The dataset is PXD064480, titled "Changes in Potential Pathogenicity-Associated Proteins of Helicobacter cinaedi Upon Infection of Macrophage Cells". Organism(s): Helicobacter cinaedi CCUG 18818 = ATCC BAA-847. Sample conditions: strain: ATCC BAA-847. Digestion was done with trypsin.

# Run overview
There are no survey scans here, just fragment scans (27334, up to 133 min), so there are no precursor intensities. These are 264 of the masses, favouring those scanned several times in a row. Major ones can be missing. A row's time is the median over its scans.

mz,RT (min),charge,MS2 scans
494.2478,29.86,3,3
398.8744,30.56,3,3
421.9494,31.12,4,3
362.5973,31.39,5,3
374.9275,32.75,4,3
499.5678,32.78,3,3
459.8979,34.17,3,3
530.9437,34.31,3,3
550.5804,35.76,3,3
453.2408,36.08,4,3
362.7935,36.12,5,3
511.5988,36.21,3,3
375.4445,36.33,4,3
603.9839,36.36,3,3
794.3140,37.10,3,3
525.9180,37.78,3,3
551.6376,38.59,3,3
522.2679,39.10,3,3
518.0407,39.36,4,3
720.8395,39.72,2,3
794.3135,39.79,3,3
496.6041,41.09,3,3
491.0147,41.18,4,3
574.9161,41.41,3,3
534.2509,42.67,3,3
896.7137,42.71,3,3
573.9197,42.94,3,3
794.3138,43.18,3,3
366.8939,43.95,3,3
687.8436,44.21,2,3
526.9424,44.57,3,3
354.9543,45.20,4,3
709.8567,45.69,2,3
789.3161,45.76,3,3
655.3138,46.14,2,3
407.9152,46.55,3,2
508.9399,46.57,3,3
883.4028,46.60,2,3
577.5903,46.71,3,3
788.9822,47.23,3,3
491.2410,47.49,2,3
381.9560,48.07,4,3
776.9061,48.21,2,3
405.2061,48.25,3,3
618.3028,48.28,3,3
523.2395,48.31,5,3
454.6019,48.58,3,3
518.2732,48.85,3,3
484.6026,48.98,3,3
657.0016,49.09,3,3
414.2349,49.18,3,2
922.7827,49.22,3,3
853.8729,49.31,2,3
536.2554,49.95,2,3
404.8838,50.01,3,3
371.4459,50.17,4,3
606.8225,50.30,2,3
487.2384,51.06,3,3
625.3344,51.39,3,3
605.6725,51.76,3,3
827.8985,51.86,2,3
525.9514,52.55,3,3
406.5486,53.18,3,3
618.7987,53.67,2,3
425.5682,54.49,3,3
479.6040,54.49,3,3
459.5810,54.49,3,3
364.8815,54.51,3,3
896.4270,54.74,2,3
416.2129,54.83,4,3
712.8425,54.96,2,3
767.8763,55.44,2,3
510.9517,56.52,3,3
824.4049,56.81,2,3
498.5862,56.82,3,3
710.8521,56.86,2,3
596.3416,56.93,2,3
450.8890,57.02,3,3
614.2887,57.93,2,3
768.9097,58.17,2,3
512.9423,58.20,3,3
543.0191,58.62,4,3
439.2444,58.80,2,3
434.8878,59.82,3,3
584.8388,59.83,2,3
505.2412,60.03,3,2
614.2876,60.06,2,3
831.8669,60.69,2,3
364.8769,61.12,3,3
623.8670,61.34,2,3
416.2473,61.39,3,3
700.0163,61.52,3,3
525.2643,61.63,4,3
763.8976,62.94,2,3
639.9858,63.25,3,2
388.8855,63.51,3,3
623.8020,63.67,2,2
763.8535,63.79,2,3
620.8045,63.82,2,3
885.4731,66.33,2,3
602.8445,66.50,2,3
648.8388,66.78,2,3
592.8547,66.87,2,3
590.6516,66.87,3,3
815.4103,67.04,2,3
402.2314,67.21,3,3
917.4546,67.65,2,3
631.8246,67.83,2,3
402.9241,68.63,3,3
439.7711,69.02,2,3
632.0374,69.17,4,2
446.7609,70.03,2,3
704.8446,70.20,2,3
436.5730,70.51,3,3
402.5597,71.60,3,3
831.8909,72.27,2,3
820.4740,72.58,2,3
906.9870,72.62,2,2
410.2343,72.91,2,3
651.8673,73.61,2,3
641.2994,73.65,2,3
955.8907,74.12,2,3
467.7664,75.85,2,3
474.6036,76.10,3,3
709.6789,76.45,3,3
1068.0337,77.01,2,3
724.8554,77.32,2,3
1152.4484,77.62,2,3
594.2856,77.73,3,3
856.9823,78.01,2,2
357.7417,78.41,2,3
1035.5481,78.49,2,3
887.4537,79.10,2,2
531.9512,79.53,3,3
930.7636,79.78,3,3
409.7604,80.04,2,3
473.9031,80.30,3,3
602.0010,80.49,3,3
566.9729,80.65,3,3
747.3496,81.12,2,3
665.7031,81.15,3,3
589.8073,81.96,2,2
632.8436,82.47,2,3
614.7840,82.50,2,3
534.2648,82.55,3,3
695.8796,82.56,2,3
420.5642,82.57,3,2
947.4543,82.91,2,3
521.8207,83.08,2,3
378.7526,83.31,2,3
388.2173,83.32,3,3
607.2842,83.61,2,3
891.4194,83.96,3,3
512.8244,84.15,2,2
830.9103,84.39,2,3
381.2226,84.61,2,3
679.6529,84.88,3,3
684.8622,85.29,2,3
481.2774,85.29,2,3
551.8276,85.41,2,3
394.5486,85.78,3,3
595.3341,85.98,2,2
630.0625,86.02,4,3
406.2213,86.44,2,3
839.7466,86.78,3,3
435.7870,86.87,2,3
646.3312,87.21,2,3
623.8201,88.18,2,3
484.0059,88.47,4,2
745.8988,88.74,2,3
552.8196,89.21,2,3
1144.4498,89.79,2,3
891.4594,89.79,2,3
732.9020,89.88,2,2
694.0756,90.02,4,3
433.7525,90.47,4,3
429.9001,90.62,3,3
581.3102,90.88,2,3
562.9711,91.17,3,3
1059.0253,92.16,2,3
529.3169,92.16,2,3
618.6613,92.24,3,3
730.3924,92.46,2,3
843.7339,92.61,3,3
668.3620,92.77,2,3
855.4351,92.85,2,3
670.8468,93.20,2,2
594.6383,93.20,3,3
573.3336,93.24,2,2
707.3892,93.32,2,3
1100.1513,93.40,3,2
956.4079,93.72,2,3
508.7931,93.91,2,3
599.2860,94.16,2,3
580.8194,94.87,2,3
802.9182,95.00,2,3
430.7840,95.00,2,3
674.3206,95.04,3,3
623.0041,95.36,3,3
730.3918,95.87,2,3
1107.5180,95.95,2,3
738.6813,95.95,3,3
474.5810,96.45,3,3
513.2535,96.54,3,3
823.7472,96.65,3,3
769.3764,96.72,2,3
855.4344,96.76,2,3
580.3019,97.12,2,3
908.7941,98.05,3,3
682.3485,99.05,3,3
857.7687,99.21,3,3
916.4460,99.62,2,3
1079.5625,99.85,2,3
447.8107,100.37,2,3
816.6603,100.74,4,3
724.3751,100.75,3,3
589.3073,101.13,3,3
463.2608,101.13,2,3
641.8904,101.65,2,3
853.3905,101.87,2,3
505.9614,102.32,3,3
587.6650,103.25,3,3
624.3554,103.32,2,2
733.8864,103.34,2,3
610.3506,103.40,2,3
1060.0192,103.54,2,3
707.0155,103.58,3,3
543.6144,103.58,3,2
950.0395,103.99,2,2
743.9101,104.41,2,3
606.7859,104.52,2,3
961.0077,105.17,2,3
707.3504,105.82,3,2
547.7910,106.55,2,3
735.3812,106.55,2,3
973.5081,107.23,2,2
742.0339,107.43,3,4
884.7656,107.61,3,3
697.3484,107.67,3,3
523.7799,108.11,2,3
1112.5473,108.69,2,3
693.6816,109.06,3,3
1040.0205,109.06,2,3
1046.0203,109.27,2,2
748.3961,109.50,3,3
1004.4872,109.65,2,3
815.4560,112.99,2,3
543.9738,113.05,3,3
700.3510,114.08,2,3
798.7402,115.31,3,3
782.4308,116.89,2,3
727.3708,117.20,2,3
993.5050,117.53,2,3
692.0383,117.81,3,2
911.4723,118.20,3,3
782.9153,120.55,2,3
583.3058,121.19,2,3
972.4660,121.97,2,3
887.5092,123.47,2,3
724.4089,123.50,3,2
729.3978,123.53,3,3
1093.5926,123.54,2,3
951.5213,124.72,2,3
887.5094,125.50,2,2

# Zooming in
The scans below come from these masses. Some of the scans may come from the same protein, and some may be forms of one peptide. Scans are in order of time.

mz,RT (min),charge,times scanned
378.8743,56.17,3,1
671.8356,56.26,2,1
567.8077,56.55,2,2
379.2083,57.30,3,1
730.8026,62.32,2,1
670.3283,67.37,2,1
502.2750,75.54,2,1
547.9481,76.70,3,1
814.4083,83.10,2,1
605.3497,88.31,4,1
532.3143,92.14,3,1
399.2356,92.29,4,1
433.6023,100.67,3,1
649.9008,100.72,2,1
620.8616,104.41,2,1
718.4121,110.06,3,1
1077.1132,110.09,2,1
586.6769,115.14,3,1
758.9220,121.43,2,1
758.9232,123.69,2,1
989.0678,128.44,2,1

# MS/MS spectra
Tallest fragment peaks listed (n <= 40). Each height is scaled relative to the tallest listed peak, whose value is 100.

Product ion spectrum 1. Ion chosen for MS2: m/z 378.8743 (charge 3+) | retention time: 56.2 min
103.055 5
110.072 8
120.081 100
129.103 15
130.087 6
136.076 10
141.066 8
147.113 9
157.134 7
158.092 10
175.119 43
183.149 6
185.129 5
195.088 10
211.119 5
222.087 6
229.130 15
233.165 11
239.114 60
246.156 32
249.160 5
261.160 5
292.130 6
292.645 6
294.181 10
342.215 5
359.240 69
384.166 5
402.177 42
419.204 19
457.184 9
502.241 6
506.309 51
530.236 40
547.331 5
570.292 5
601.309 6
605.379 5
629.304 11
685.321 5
Peak labels: 175.119 y1 +R, 246.156 y2 +A, 359.240 y3 +L, 506.309 y4 +F, 605.379 y5 +V, 239.114 b2 +TH, 402.177 b3 +Y, 530.236 b4 +Q, 629.304 b5 +V, 158.092 y1-NH3, 229.130 y2-NH3, 342.215 y3-NH3, 384.166 b3-H2O, 211.119 a2, 502.241 a4, 601.309 a5, 157.134 int LA-CO, 185.129 int LA, 233.165 int FL-CO, 261.160 int FL, 292.130 int YQ, 110.072 imm. H, 120.081 imm. F, 136.076 imm. Y
ID: THYQVFLAR
Estimated probability: 99%
Also possible: none in contention
Protein: Uncharacterized protein (HCBAA847_0482, A0AAI8MLX7)

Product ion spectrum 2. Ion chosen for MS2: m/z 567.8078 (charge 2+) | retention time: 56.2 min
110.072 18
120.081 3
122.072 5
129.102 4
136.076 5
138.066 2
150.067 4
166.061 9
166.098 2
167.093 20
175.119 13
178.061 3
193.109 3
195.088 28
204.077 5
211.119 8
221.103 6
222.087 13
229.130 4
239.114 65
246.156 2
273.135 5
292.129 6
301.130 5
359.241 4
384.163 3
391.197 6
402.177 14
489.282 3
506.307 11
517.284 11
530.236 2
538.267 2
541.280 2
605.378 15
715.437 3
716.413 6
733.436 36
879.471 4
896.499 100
The same neutral mass as scan 1, at another charge and at about the same time. Recurring here: scan 1's b2, b3, b4, y1, y2, y3, y4 and y5.
Peak labels: 175.119 y1 +R, 246.156 y2 +A, 359.241 y3 +L, 506.307 y4 +F, 605.378 y5 +V, 733.436 y6 +Q, 896.499 y7 +Y, 517.284 y8++ +H, 239.114 b2 +TH, 402.177 b3 +Y, 530.236 b4 +Q, 229.130 y2-NH3, 489.282 y4-NH3, 716.413 y6-NH3, 879.471 y7-NH3, 221.103 b2-H2O, 384.163 b3-H2O, 211.119 a2, 273.135 int HY-CO, 292.129 int YQ, 301.130 int HY, 391.197 int YQV, 538.267 int YQVF, 110.072 imm. H, 120.081 imm. F, 136.076 imm. Y
ID: THYQVFLAR
Estimated probability: 99%
Also possible: none in contention
Protein: Uncharacterized protein (HCBAA847_0482, A0AAI8MLX7)

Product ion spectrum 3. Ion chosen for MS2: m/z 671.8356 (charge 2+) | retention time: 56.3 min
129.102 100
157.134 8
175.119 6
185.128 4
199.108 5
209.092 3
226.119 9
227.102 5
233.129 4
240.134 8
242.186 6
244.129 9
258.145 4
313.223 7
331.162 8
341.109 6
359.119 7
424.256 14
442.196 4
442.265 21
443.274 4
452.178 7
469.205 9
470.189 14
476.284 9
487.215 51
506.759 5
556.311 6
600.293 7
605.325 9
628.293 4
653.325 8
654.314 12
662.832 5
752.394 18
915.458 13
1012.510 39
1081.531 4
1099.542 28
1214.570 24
Peak labels: 175.119 y1 +R, 476.284 y4 +TIS, 605.325 y5 +E, 752.394 y6 +F, 915.458 y7 +Y, 1012.510 y8 +P, 506.759 y8++, 1099.542 y9 +S, 1214.570 y10 +D, 244.129 b2 +KD, 331.162 b3 +S, 226.119 b2-H2O, 227.102 b2-NH3, 662.832 precursor-H2O++
ID: KDSPYFETISR
Estimated probability: 99%
Also possible: none in contention
Protein: Porphobilinogen deaminase (hemC, A0AAI8MMN7)

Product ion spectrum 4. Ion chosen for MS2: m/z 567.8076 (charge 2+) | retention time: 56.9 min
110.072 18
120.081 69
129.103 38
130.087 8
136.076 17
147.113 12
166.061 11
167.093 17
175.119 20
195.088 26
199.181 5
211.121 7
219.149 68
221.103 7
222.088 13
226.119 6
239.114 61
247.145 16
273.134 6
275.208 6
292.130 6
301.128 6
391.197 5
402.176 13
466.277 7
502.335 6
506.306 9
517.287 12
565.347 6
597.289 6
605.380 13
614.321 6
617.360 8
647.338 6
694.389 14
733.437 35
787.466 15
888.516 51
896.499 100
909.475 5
Same precursor as scan 2. Recurring here: scan 2's b2, b3, y1, y4, y5, y6, y7 and y8++.
Peak labels: 175.119 y1 +R, 506.306 y4 +FLA, 605.380 y5 +V, 733.437 y6 +Q, 896.499 y7 +Y, 517.287 y8++ +H, 239.114 b2 +TH, 402.176 b3 +Y, 221.103 b2-H2O, 211.121 a2, 219.149 int VF-CO, 247.145 int VF, 273.134 int HY-CO, 292.130 int YQ, 301.128 int HY, 391.197 int YQV, 110.072 imm. H, 120.081 imm. F, 136.076 imm. Y
ID: THYQVFLAR
Estimated probability: 99%
Also possible: none in contention
Protein: Uncharacterized protein (HCBAA847_0482, A0AAI8MLX7)

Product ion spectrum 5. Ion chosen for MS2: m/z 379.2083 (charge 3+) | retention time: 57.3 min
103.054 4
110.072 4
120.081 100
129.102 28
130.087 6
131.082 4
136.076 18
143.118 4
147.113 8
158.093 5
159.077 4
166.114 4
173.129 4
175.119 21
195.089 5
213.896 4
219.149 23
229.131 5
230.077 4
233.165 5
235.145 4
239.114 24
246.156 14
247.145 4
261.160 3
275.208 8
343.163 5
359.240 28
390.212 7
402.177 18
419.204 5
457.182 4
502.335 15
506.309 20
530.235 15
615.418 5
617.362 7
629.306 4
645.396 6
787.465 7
Peak labels: 175.119 y1 +R, 246.156 y2 +A, 359.240 y3 +L, 506.309 y4 +F, 239.114 b2 +TH, 402.177 b3 +Y, 530.235 b4 +Q, 629.306 b5 +V, 158.093 y1-NH3, 229.131 y2-NH3, 219.149 int VF-CO, 233.165 int FL-CO, 247.145 int VF, 261.160 int FL, 110.072 imm. H, 120.081 imm. F, 136.076 imm. Y
ID: THYQVFLAR selected as M+1
Estimated probability: 99%
Also possible: none in contention
Protein: Uncharacterized protein (HCBAA847_0482, A0AAI8MLX7)

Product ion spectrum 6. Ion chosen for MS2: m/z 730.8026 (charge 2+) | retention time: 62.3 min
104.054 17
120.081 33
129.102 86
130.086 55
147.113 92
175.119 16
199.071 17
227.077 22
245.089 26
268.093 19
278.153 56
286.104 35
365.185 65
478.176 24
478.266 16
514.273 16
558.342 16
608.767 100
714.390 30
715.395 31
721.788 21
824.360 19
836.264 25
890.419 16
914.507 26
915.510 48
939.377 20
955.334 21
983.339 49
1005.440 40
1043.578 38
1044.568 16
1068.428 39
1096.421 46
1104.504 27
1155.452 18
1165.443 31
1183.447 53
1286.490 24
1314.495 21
Peak labels: 147.113 y1 +K, 278.153 y2 +M, 365.185 y3 +S, 478.266 y4 +L, 608.767 y9++, 836.264 b6, 983.339 b7 +F, 1096.421 b8 +L, 1183.447 b9 +S, 1314.495 b10 +M, 129.102 y1-H2O, 130.086 y1-NH3, 1165.443 b9-H2O, 955.334 a7, 1068.428 a8, 1155.452 a9, 1286.490 a10, 721.788 precursor-H2O++, 104.054 imm. M, 120.081 imm. F
ID: EDC[+57.0215]RDC[+57.0215]FLSMK
Estimated probability: 99%
Also possible: none in contention
Protein: Porphobilinogen deaminase (hemC, A0AAI8MMN7)

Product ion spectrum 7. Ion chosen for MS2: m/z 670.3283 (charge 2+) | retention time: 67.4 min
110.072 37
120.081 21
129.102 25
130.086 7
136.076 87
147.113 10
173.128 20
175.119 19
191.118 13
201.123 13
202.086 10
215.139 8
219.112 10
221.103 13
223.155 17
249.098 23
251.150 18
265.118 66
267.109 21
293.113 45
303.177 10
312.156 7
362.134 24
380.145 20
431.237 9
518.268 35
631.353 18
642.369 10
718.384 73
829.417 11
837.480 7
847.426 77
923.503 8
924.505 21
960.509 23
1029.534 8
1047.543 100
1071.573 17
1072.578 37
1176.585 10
Peak labels: 175.119 y1 +R, 303.177 y3 +GA, 431.237 y4 +Q, 518.268 y5 +S, 631.353 y6 +L, 718.384 y7 +S, 847.426 y8 +E, 960.509 y9 +L, 1047.543 y10 +S, 1176.585 y11 +E, 293.113 b2 +YE, 380.145 b3 +S, 829.417 y8-H2O, 1029.534 y10-H2O, 362.134 b3-H2O, 265.118 a2, 173.128 int SL-CO, 201.123 int SL, 136.076 imm. Y
ID: YESLESLSQGAR
Estimated probability: 99%
Also possible: none in contention
Protein: Porphobilinogen deaminase (hemC, A0AAI8MMN7)

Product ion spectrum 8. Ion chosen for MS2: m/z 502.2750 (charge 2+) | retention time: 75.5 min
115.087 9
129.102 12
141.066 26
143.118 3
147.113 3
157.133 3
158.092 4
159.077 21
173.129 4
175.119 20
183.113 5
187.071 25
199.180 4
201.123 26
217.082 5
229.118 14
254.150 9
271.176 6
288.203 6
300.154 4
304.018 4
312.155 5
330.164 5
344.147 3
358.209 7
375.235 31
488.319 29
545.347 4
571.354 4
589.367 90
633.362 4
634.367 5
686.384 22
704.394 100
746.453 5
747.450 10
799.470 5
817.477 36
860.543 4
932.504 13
Peak labels: 175.119 y1 +R, 288.203 y2 +L, 375.235 y3 +S, 488.319 y4 +L, 589.367 y5 +T, 704.394 y6 +D, 817.477 y7 +L, 932.504 y8 +D, 187.071 b2 +AD, 300.154 b3 +L, 158.092 y1-NH3, 271.176 y2-NH3, 358.209 y3-NH3, 571.354 y5-H2O, 686.384 y6-H2O, 799.470 y7-H2O, 159.077 a2, 173.129 int LS-CO, 183.113 int LS-H2O, 201.123 int LS, 217.082 int DT, 229.118 int DL, 312.155 int LDT-H2O, 330.164 int LDT, 344.147 int DLD
ID: ADLDTLSLR
Estimated probability: 99%
Also possible: none in contention
Protein: Porphobilinogen deaminase (hemC, A0AAI8MMN7)

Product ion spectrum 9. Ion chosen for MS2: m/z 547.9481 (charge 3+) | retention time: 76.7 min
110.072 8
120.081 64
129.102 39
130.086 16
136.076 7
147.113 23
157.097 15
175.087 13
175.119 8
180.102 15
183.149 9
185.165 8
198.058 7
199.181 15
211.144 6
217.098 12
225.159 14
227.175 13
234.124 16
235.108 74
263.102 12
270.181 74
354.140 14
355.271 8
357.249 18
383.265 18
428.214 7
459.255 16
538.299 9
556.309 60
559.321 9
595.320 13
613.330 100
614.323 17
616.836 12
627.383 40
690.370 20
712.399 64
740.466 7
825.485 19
Peak labels: nothing assigned
ID: unassigned
A peptide near this m/z would explain some peaks: GVLLVGPPGTGK (2+, m/z 547.83): 147.113 y1, 157.097 b2, 270.181 b3, 383.265 b4, 459.255 y5, 556.309 y6, 613.330 y7, 712.399 y8, 825.485 y9

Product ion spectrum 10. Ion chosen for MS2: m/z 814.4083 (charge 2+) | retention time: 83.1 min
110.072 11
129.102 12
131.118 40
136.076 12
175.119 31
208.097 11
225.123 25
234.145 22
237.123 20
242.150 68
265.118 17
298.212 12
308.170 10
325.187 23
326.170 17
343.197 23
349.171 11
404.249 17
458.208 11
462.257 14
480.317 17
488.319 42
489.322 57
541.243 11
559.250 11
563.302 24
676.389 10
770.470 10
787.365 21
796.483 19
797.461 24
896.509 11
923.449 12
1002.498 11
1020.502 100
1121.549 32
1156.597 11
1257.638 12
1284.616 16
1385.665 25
Peak labels: nothing assigned
ID: unknown

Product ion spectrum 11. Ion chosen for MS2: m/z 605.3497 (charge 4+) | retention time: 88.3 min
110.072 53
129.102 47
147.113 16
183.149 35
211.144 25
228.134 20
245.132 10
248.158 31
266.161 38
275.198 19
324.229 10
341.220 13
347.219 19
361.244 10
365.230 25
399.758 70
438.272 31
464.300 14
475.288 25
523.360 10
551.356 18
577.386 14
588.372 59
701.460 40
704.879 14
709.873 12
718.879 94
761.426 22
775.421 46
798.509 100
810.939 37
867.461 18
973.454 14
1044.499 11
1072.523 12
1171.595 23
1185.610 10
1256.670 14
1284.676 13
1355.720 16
Peak labels: 147.113 y1 +K, 248.158 y2 +T, 361.244 y3 +I, 475.288 y4 +N, 588.372 y5 +L, 701.460 y6 +L, 798.509 y7 +P, 399.758 y7++, 266.161 b2 +HK, 365.230 b3 +V, 464.300 b4 +V, 577.386 b5 +L, 718.879 b12++, 775.421 b13++ +L, 810.939 b14++ +A, 129.102 y1-H2O, 347.219 b3-H2O, 709.873 b12-H2O++, 183.149 int PL-CO, 211.144 int PL, 228.134 int LN, 324.229 int PLL, 341.220 int LLN, 438.272 int PLLN, 551.356 int PLLNI, 110.072 imm. H
ID: HKVVLTTQDREELAPLLNITK
Estimated probability: 99%
Also possible: none in contention
Protein: Uncharacterized protein (HCBAA847_0482, A0AAI8MLX7)

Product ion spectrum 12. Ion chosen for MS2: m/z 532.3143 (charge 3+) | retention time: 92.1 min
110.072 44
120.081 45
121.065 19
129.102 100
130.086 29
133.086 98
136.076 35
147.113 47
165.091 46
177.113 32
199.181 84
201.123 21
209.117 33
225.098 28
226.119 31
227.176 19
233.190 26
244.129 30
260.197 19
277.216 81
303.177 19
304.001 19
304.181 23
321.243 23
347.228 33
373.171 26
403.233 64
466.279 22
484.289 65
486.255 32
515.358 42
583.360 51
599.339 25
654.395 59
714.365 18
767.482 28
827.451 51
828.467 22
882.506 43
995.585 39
Peak labels: 147.113 y1 +K, 260.197 y2 +L, 347.228 y3 +S, 484.289 y4 +H, 583.360 y5 +V, 654.395 y6 +A, 767.482 y7 +L, 882.506 y8 +D, 995.585 y9 +I, 227.176 b2 +LL, 599.339 b5 +DKE, 827.451 b7 +ID, 129.102 y1-H2O, 130.086 y1-NH3, 466.279 y4-H2O, 199.181 a2, 201.123 int SL, 225.098 int HS, 244.129 int DK, 373.171 int DKE, 486.255 int LDKE, 110.072 imm. H
ID: LLDKEIDLAVHSLK selected as M+1
Estimated probability: 99%
Also possible: none in contention
Protein: Porphobilinogen deaminase (hemC, A0AAI8MMN7)

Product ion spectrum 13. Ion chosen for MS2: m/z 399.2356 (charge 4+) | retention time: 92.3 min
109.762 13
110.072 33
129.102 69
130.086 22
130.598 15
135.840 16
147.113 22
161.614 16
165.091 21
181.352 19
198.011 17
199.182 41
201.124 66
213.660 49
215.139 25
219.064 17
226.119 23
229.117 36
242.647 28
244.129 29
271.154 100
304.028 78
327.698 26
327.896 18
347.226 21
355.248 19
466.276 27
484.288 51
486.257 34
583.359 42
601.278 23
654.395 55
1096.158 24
Peak labels: 147.113 y1 +K, 347.226 y3 +SL, 484.288 y4 +H, 242.647 y4++, 583.359 y5 +V, 654.395 y6 +A, 327.698 y6++, 129.102 y1-H2O, 130.086 y1-NH3, 466.276 y4-H2O, 199.182 a2, 486.257 int LDKE, 110.072 imm. H
ID: LLDKEIDLAVHSLK
Estimated probability: 90%
Also possible: none in contention
Protein: Porphobilinogen deaminase (hemC, A0AAI8MMN7)

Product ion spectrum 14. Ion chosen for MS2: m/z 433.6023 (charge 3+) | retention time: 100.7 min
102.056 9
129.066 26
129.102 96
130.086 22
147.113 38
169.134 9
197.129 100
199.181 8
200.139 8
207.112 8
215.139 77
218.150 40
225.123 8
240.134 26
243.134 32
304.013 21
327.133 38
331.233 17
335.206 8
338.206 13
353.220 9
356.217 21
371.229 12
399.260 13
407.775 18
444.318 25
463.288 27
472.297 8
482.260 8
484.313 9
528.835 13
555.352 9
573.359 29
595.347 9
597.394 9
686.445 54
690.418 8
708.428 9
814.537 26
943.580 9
Peak labels: 147.113 y1 +K, 218.150 y2 +A, 331.233 y3 +L, 444.318 y4 +L, 573.359 y5 +E, 686.445 y6 +L, 814.537 y7 +K, 407.775 y7++, 943.580 y8 +E, 472.297 y8++, 528.835 y9++ +L, 243.134 b2 +EI, 356.217 b3 +L, 129.102 y1-H2O, 130.086 y1-NH3, 200.139 y2-H2O, 555.352 y5-H2O, 399.260 y7-NH3++, 463.288 y8-H2O++, 225.123 b2-H2O, 338.206 b3-H2O, 595.347 b5-H2O, 708.428 b6-H2O, 102.056 a1, 215.139 a2, 353.220 int LEK-H2O, 371.229 int LEK, 484.313 int ILEK
ID: EILEKLELLAK
Estimated probability: 99%
Also possible: none in contention
Protein: Uncharacterized protein (HCBAA847_0482, A0AAI8MLX7)

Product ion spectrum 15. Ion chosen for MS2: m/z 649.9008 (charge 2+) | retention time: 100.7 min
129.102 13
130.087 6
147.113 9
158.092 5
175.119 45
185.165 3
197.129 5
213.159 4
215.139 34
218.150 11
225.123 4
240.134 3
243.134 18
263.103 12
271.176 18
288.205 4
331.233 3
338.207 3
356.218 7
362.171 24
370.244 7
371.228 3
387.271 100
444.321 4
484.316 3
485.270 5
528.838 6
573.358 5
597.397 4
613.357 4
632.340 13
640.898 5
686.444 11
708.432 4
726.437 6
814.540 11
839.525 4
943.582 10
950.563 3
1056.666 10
The same neutral mass as scan 14, at another charge and at about the same time. The peaks in common include scan 14's y2, y3, y4, y5, y6, y7, y8 and y9++.
Peak labels: 147.113 y1 +K, 218.150 y2 +A, 331.233 y3 +L, 444.321 y4 +L, 573.358 y5 +E, 686.444 y6 +L, 814.540 y7 +K, 943.582 y8 +E, 1056.666 y9 +L, 528.838 y9++, 243.134 b2 +EI, 356.218 b3 +L, 613.357 b5 +EK, 726.437 b6 +L, 129.102 y1-H2O, 130.087 y1-NH3, 225.123 b2-H2O, 338.207 b3-H2O, 708.432 b6-H2O, 950.563 b8-H2O, 215.139 a2, 640.898 precursor-H2O++, 371.228 int LEK, 484.316 int ILEK
ID: EILEKLELLAK
Estimated probability: 99%
Also possible: none in contention
Protein: Uncharacterized protein (HCBAA847_0482, A0AAI8MLX7)

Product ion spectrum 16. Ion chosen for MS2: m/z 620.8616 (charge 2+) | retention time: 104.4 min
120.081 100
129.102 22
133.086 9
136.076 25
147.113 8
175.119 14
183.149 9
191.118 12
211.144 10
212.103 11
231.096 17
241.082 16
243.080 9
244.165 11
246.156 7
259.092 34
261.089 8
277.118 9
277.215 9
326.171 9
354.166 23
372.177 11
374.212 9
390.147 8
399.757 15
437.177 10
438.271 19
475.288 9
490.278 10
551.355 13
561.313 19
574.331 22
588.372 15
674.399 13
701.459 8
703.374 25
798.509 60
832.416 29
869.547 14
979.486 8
Compared with scan 11, this peptide measures about 1177.66 Da lighter. Shared peaks include that scan's y1, y4, y5, y6, y7 and y7++.
Peak labels: 147.113 y1 +K, 475.288 y4 +NIT, 588.372 y5 +L, 701.459 y6 +L, 798.509 y7 +P, 399.757 y7++, 869.547 y8 +A, 259.092 b2 +EE, 372.177 b3 +L, 129.102 y1-H2O, 241.082 b2-H2O, 354.166 b3-H2O, 231.096 a2, 438.271 int PLLN, 551.355 int PLLNI
ID: EELAPLLNITK
Estimated probability: 99%
Also possible: none in contention
Protein: Uncharacterized protein (HCBAA847_0482, A0AAI8MLX7)

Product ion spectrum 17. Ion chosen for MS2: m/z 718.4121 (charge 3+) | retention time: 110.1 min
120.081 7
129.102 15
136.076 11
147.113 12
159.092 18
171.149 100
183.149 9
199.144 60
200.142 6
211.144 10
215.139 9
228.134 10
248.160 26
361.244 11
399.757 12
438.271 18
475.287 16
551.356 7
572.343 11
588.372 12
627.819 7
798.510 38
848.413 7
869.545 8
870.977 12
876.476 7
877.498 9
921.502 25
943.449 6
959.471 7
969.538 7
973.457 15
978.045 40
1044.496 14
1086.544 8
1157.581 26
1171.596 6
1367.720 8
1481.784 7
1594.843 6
Against scan 11, the neutral mass is about 265.16 Da lighter. Recurring here: that scan's y1, y2, y3, y4, y5, y7 and y7++. Shifted by that mass: scan 11's b4 to 199.144 (b2 here).
Peak labels: 147.113 y1 +K, 248.160 y2 +T, 361.244 y3 +I, 475.287 y4 +N, 588.372 y5 +L, 798.510 y7 +PL, 399.757 y7++, 869.545 y8 +A, 870.977 y15++, 921.502 y16++ +T, 978.045 y17++ +L, 199.144 b2 +VV, 1171.596 b10, 129.102 y1-H2O, 969.538 y17-NH3++, 171.149 a2, 183.149 int PL-CO, 211.144 int PL, 215.139 int LT, 228.134 int LN, 438.271 int PLLN, 551.356 int PLLNI
ID: VVLTTQDREELAPLLNITK
Estimated probability: 99%
Also possible: none in contention
Protein: Uncharacterized protein (HCBAA847_0482, A0AAI8MLX7)

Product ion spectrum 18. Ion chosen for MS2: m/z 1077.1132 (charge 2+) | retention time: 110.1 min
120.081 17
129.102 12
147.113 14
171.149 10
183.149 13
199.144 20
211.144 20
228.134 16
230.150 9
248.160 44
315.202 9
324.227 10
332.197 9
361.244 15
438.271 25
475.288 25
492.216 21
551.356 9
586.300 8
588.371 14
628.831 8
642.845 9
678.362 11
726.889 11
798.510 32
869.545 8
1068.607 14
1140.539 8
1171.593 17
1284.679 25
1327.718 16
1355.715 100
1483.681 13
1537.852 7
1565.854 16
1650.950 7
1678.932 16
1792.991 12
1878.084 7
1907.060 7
Same neutral mass as scan 17, at another charge and at about the same time. Recurring here: scan 17's b10, y1, y2, y3, y4, y5, y7 and y8.
Peak labels: 147.113 y1 +K, 248.160 y2 +T, 361.244 y3 +I, 475.288 y4 +N, 588.371 y5 +L, 798.510 y7 +PL, 869.545 y8 +A, 199.144 b2 +VV, 1171.593 b10, 586.300 b10++, 1284.679 b11 +L, 642.845 b11++, 1355.715 b12 +A, 678.362 b12++, 726.889 b13++ +P, 1565.854 b14 +L, 1678.932 b15 +L, 1792.991 b16 +N, 129.102 y1-H2O, 230.150 y2-H2O, 171.149 a2, 1327.718 a12, 1537.852 a14, 1650.950 a15, 1068.607 precursor-NH3++, 183.149 int PL-CO, 211.144 int PL, 228.134 int LN, 324.227 int PLL, 438.271 int PLLN, 551.356 int PLLNI
ID: VVLTTQDREELAPLLNITK
Estimated probability: 99%
Also possible: none in contention
Protein: Uncharacterized protein (HCBAA847_0482, A0AAI8MLX7)

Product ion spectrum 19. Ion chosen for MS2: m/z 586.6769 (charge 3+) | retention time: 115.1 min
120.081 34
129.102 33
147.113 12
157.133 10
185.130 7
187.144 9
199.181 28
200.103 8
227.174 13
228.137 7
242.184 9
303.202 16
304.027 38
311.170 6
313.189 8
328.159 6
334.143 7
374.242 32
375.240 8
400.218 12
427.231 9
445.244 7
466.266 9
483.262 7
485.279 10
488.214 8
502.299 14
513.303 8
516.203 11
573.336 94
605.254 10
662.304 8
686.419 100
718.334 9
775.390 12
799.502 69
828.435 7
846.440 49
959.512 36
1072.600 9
Peak labels: 147.113 y1 +K, 303.202 y3 +GV, 374.242 y4 +A, 502.299 y5 +Q, 573.336 y6 +A, 686.419 y7 +L, 799.502 y8 +I, 242.184 b2 +LK, 513.303 b5 +N[+0.9840]GV, 775.390 b7 +FD, 846.440 b8 +A, 959.512 b9 +I, 1072.600 b10 +I, 129.102 y1-H2O, 485.279 y5-NH3, 828.435 b8-H2O, 157.133 int AI-CO, 185.130 int AI, 199.181 int II-CO, 200.103 int AQ, 227.174 int II, 313.189 int LAQ, 328.159 int AQAG, 400.218 int KN[+0.9840]GV, 120.081 imm. F
ID: LKN[+0.9840]GVFDAIILAQAGVK
Estimated probability: 95%
Also possible: none in contention
Protein: Porphobilinogen deaminase (hemC, A0AAI8MMN7)

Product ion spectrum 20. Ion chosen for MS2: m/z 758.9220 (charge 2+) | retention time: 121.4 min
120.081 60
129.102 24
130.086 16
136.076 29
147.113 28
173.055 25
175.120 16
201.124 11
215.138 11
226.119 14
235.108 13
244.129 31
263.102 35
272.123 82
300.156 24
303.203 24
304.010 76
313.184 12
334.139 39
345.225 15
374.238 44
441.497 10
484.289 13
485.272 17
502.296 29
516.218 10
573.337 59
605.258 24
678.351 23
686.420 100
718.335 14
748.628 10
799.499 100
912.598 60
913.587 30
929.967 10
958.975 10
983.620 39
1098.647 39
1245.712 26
Against scan 19, the neutral mass is about 241.18 Da lighter. The peaks in common include scan 19's y1, y3, y4, y5, y6, y7 and y8. Shifted by that mass: that scan's b5 to 272.123 (b3 here), b8 to 605.258 (b6 here), b9 to 718.335 (b7 here).
Peak labels: 147.113 y1 +K, 303.203 y3 +GV, 374.238 y4 +A, 502.296 y5 +Q, 573.337 y6 +A, 686.420 y7 +L, 799.499 y8 +I, 912.598 y9 +I, 983.620 y10 +A, 1098.647 y11 +D, 1245.712 y12 +F, 173.055 b2 +N[+0.9840]G, 272.123 b3 +V, 605.258 b6 +FDA, 718.335 b7 +I, 129.102 y1-H2O, 130.086 y1-NH3, 485.272 y5-NH3, 244.129 a3, 235.108 int FD-CO, 263.102 int FD, 300.156 int DAI, 313.184 int LAQ, 334.139 int FDA, 120.081 imm. F
ID: N[+0.9840]GVFDAIILAQAGVK
Estimated probability: 98%
Also possible: none in contention
Protein: Porphobilinogen deaminase (hemC, A0AAI8MMN7)

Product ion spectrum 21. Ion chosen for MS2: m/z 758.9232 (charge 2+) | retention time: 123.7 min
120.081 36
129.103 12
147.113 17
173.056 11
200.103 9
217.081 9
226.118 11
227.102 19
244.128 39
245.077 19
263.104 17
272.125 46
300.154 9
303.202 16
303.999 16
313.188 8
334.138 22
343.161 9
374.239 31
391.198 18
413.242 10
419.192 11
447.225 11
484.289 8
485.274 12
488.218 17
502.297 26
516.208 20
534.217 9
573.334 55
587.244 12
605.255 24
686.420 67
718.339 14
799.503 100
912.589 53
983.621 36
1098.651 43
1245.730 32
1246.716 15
Same precursor as scan 20, but 2 min later. The peaks in common include that scan's y4, y5, y6, y7, y8, y9, y10 and y11.
Peak labels: 147.113 y1 +K, 303.202 y3 +GV, 374.239 y4 +A, 502.297 y5 +Q, 573.334 y6 +A, 686.420 y7 +L, 799.503 y8 +I, 912.589 y9 +I, 983.621 y10 +A, 1098.651 y11 +D, 173.056 b2 +N[+0.9840]G, 272.125 b3 +V, 419.192 b4 +F, 534.217 b5 +D, 605.255 b6 +A, 718.339 b7 +I, 129.103 y1-H2O, 485.274 y5-NH3, 516.208 b5-H2O, 587.244 b6-H2O, 244.128 a3, 391.198 a4, 200.103 int AQ, 263.104 int FD, 300.154 int DAI, 313.188 int LAQ, 334.138 int FDA, 413.242 int DAII, 447.225 int FDAI, 120.081 imm. F
ID: N[+0.9840]GVFDAIILAQAGVK
Estimated probability: 99%
Also possible: none in contention
Protein: Porphobilinogen deaminase (hemC, A0AAI8MMN7)

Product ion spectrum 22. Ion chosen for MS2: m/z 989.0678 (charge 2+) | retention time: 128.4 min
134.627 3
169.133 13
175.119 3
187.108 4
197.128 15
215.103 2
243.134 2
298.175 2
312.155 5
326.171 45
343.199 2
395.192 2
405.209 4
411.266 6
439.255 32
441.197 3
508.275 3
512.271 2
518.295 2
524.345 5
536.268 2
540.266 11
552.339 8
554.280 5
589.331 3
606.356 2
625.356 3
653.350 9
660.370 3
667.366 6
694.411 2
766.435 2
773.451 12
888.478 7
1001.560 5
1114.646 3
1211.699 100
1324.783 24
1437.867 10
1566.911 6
Peak labels: 175.119 y1 +R, 405.209 y3 +TE, 518.295 y4 +I, 589.331 y5 +A, 660.370 y6 +A, 773.451 y7 +L, 888.478 y8 +D, 1001.560 y9 +L, 1114.646 y10 +L, 1211.699 y11 +P, 606.356 y11++, 1324.783 y12 +L, 1437.867 y13 +I, 1566.911 y14 +E, 215.103 b2 +DV, 312.155 b3 +P, 540.266 b5 +VE, 653.350 b6 +I, 766.435 b7 +L, 187.108 a2, 512.271 a5, 625.356 a6, 169.133 int VP-CO, 197.128 int VP, 243.134 int EI, 326.171 int PVE, 439.255 int PVEI, 552.339 int PVEIL
ID: DVPVEILPLLDLAAITER
Estimated probability: 99%
Also possible: none in contention
Protein: Porphobilinogen deaminase (hemC, A0AAI8MMN7)

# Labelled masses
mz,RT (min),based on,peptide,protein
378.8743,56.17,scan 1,THYQVFLAR,Uncharacterized protein (A0AAI8MLX7)
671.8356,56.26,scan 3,KDSPYFETISR,hemC
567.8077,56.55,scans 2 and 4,THYQVFLAR,Uncharacterized protein (A0AAI8MLX7)
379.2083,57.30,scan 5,THYQVFLAR selected as M+1,Uncharacterized protein (A0AAI8MLX7)
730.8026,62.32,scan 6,EDC[+57.0215]RDC[+57.0215]FLSMK,hemC
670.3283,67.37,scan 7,YESLESLSQGAR,hemC
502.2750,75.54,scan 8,ADLDTLSLR,hemC
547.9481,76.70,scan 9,unlabelled,-
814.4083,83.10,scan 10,unlabelled,-
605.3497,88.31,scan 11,HKVVLTTQDREELAPLLNITK,Uncharacterized protein (A0AAI8MLX7)
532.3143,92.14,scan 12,LLDKEIDLAVHSLK selected as M+1,hemC
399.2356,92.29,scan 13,LLDKEIDLAVHSLK,hemC
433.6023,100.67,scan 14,EILEKLELLAK,Uncharacterized protein (A0AAI8MLX7)
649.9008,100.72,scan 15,EILEKLELLAK,Uncharacterized protein (A0AAI8MLX7)
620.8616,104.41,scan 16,EELAPLLNITK,Uncharacterized protein (A0AAI8MLX7)
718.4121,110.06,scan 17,VVLTTQDREELAPLLNITK,Uncharacterized protein (A0AAI8MLX7)
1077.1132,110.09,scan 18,VVLTTQDREELAPLLNITK,Uncharacterized protein (A0AAI8MLX7)
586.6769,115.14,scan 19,LKN[+0.9840]GVFDAIILAQAGVK,hemC
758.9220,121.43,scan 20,N[+0.9840]GVFDAIILAQAGVK,hemC
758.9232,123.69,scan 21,N[+0.9840]GVFDAIILAQAGVK,hemC
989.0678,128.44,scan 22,DVPVEILPLLDLAAITER,hemC

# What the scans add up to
- Scans 1, 2, 4, 5, 11, 14, 15, 16, 17 and 18: 5 peptides of Uncharacterized protein (HCBAA847_0482, A0AAI8MLX7). These scans cover residues 4-24, 33-43 and 93-101 of its 116 residues.
- Scans 3, 6, 7, 8, 12, 13, 19, 20, 21 and 22: 8 peptides of Porphobilinogen deaminase (hemC, A0AAI8MMN7). These scans cover residues 72-126, 143-151, 161-177 and 214-224 of its 323 residues.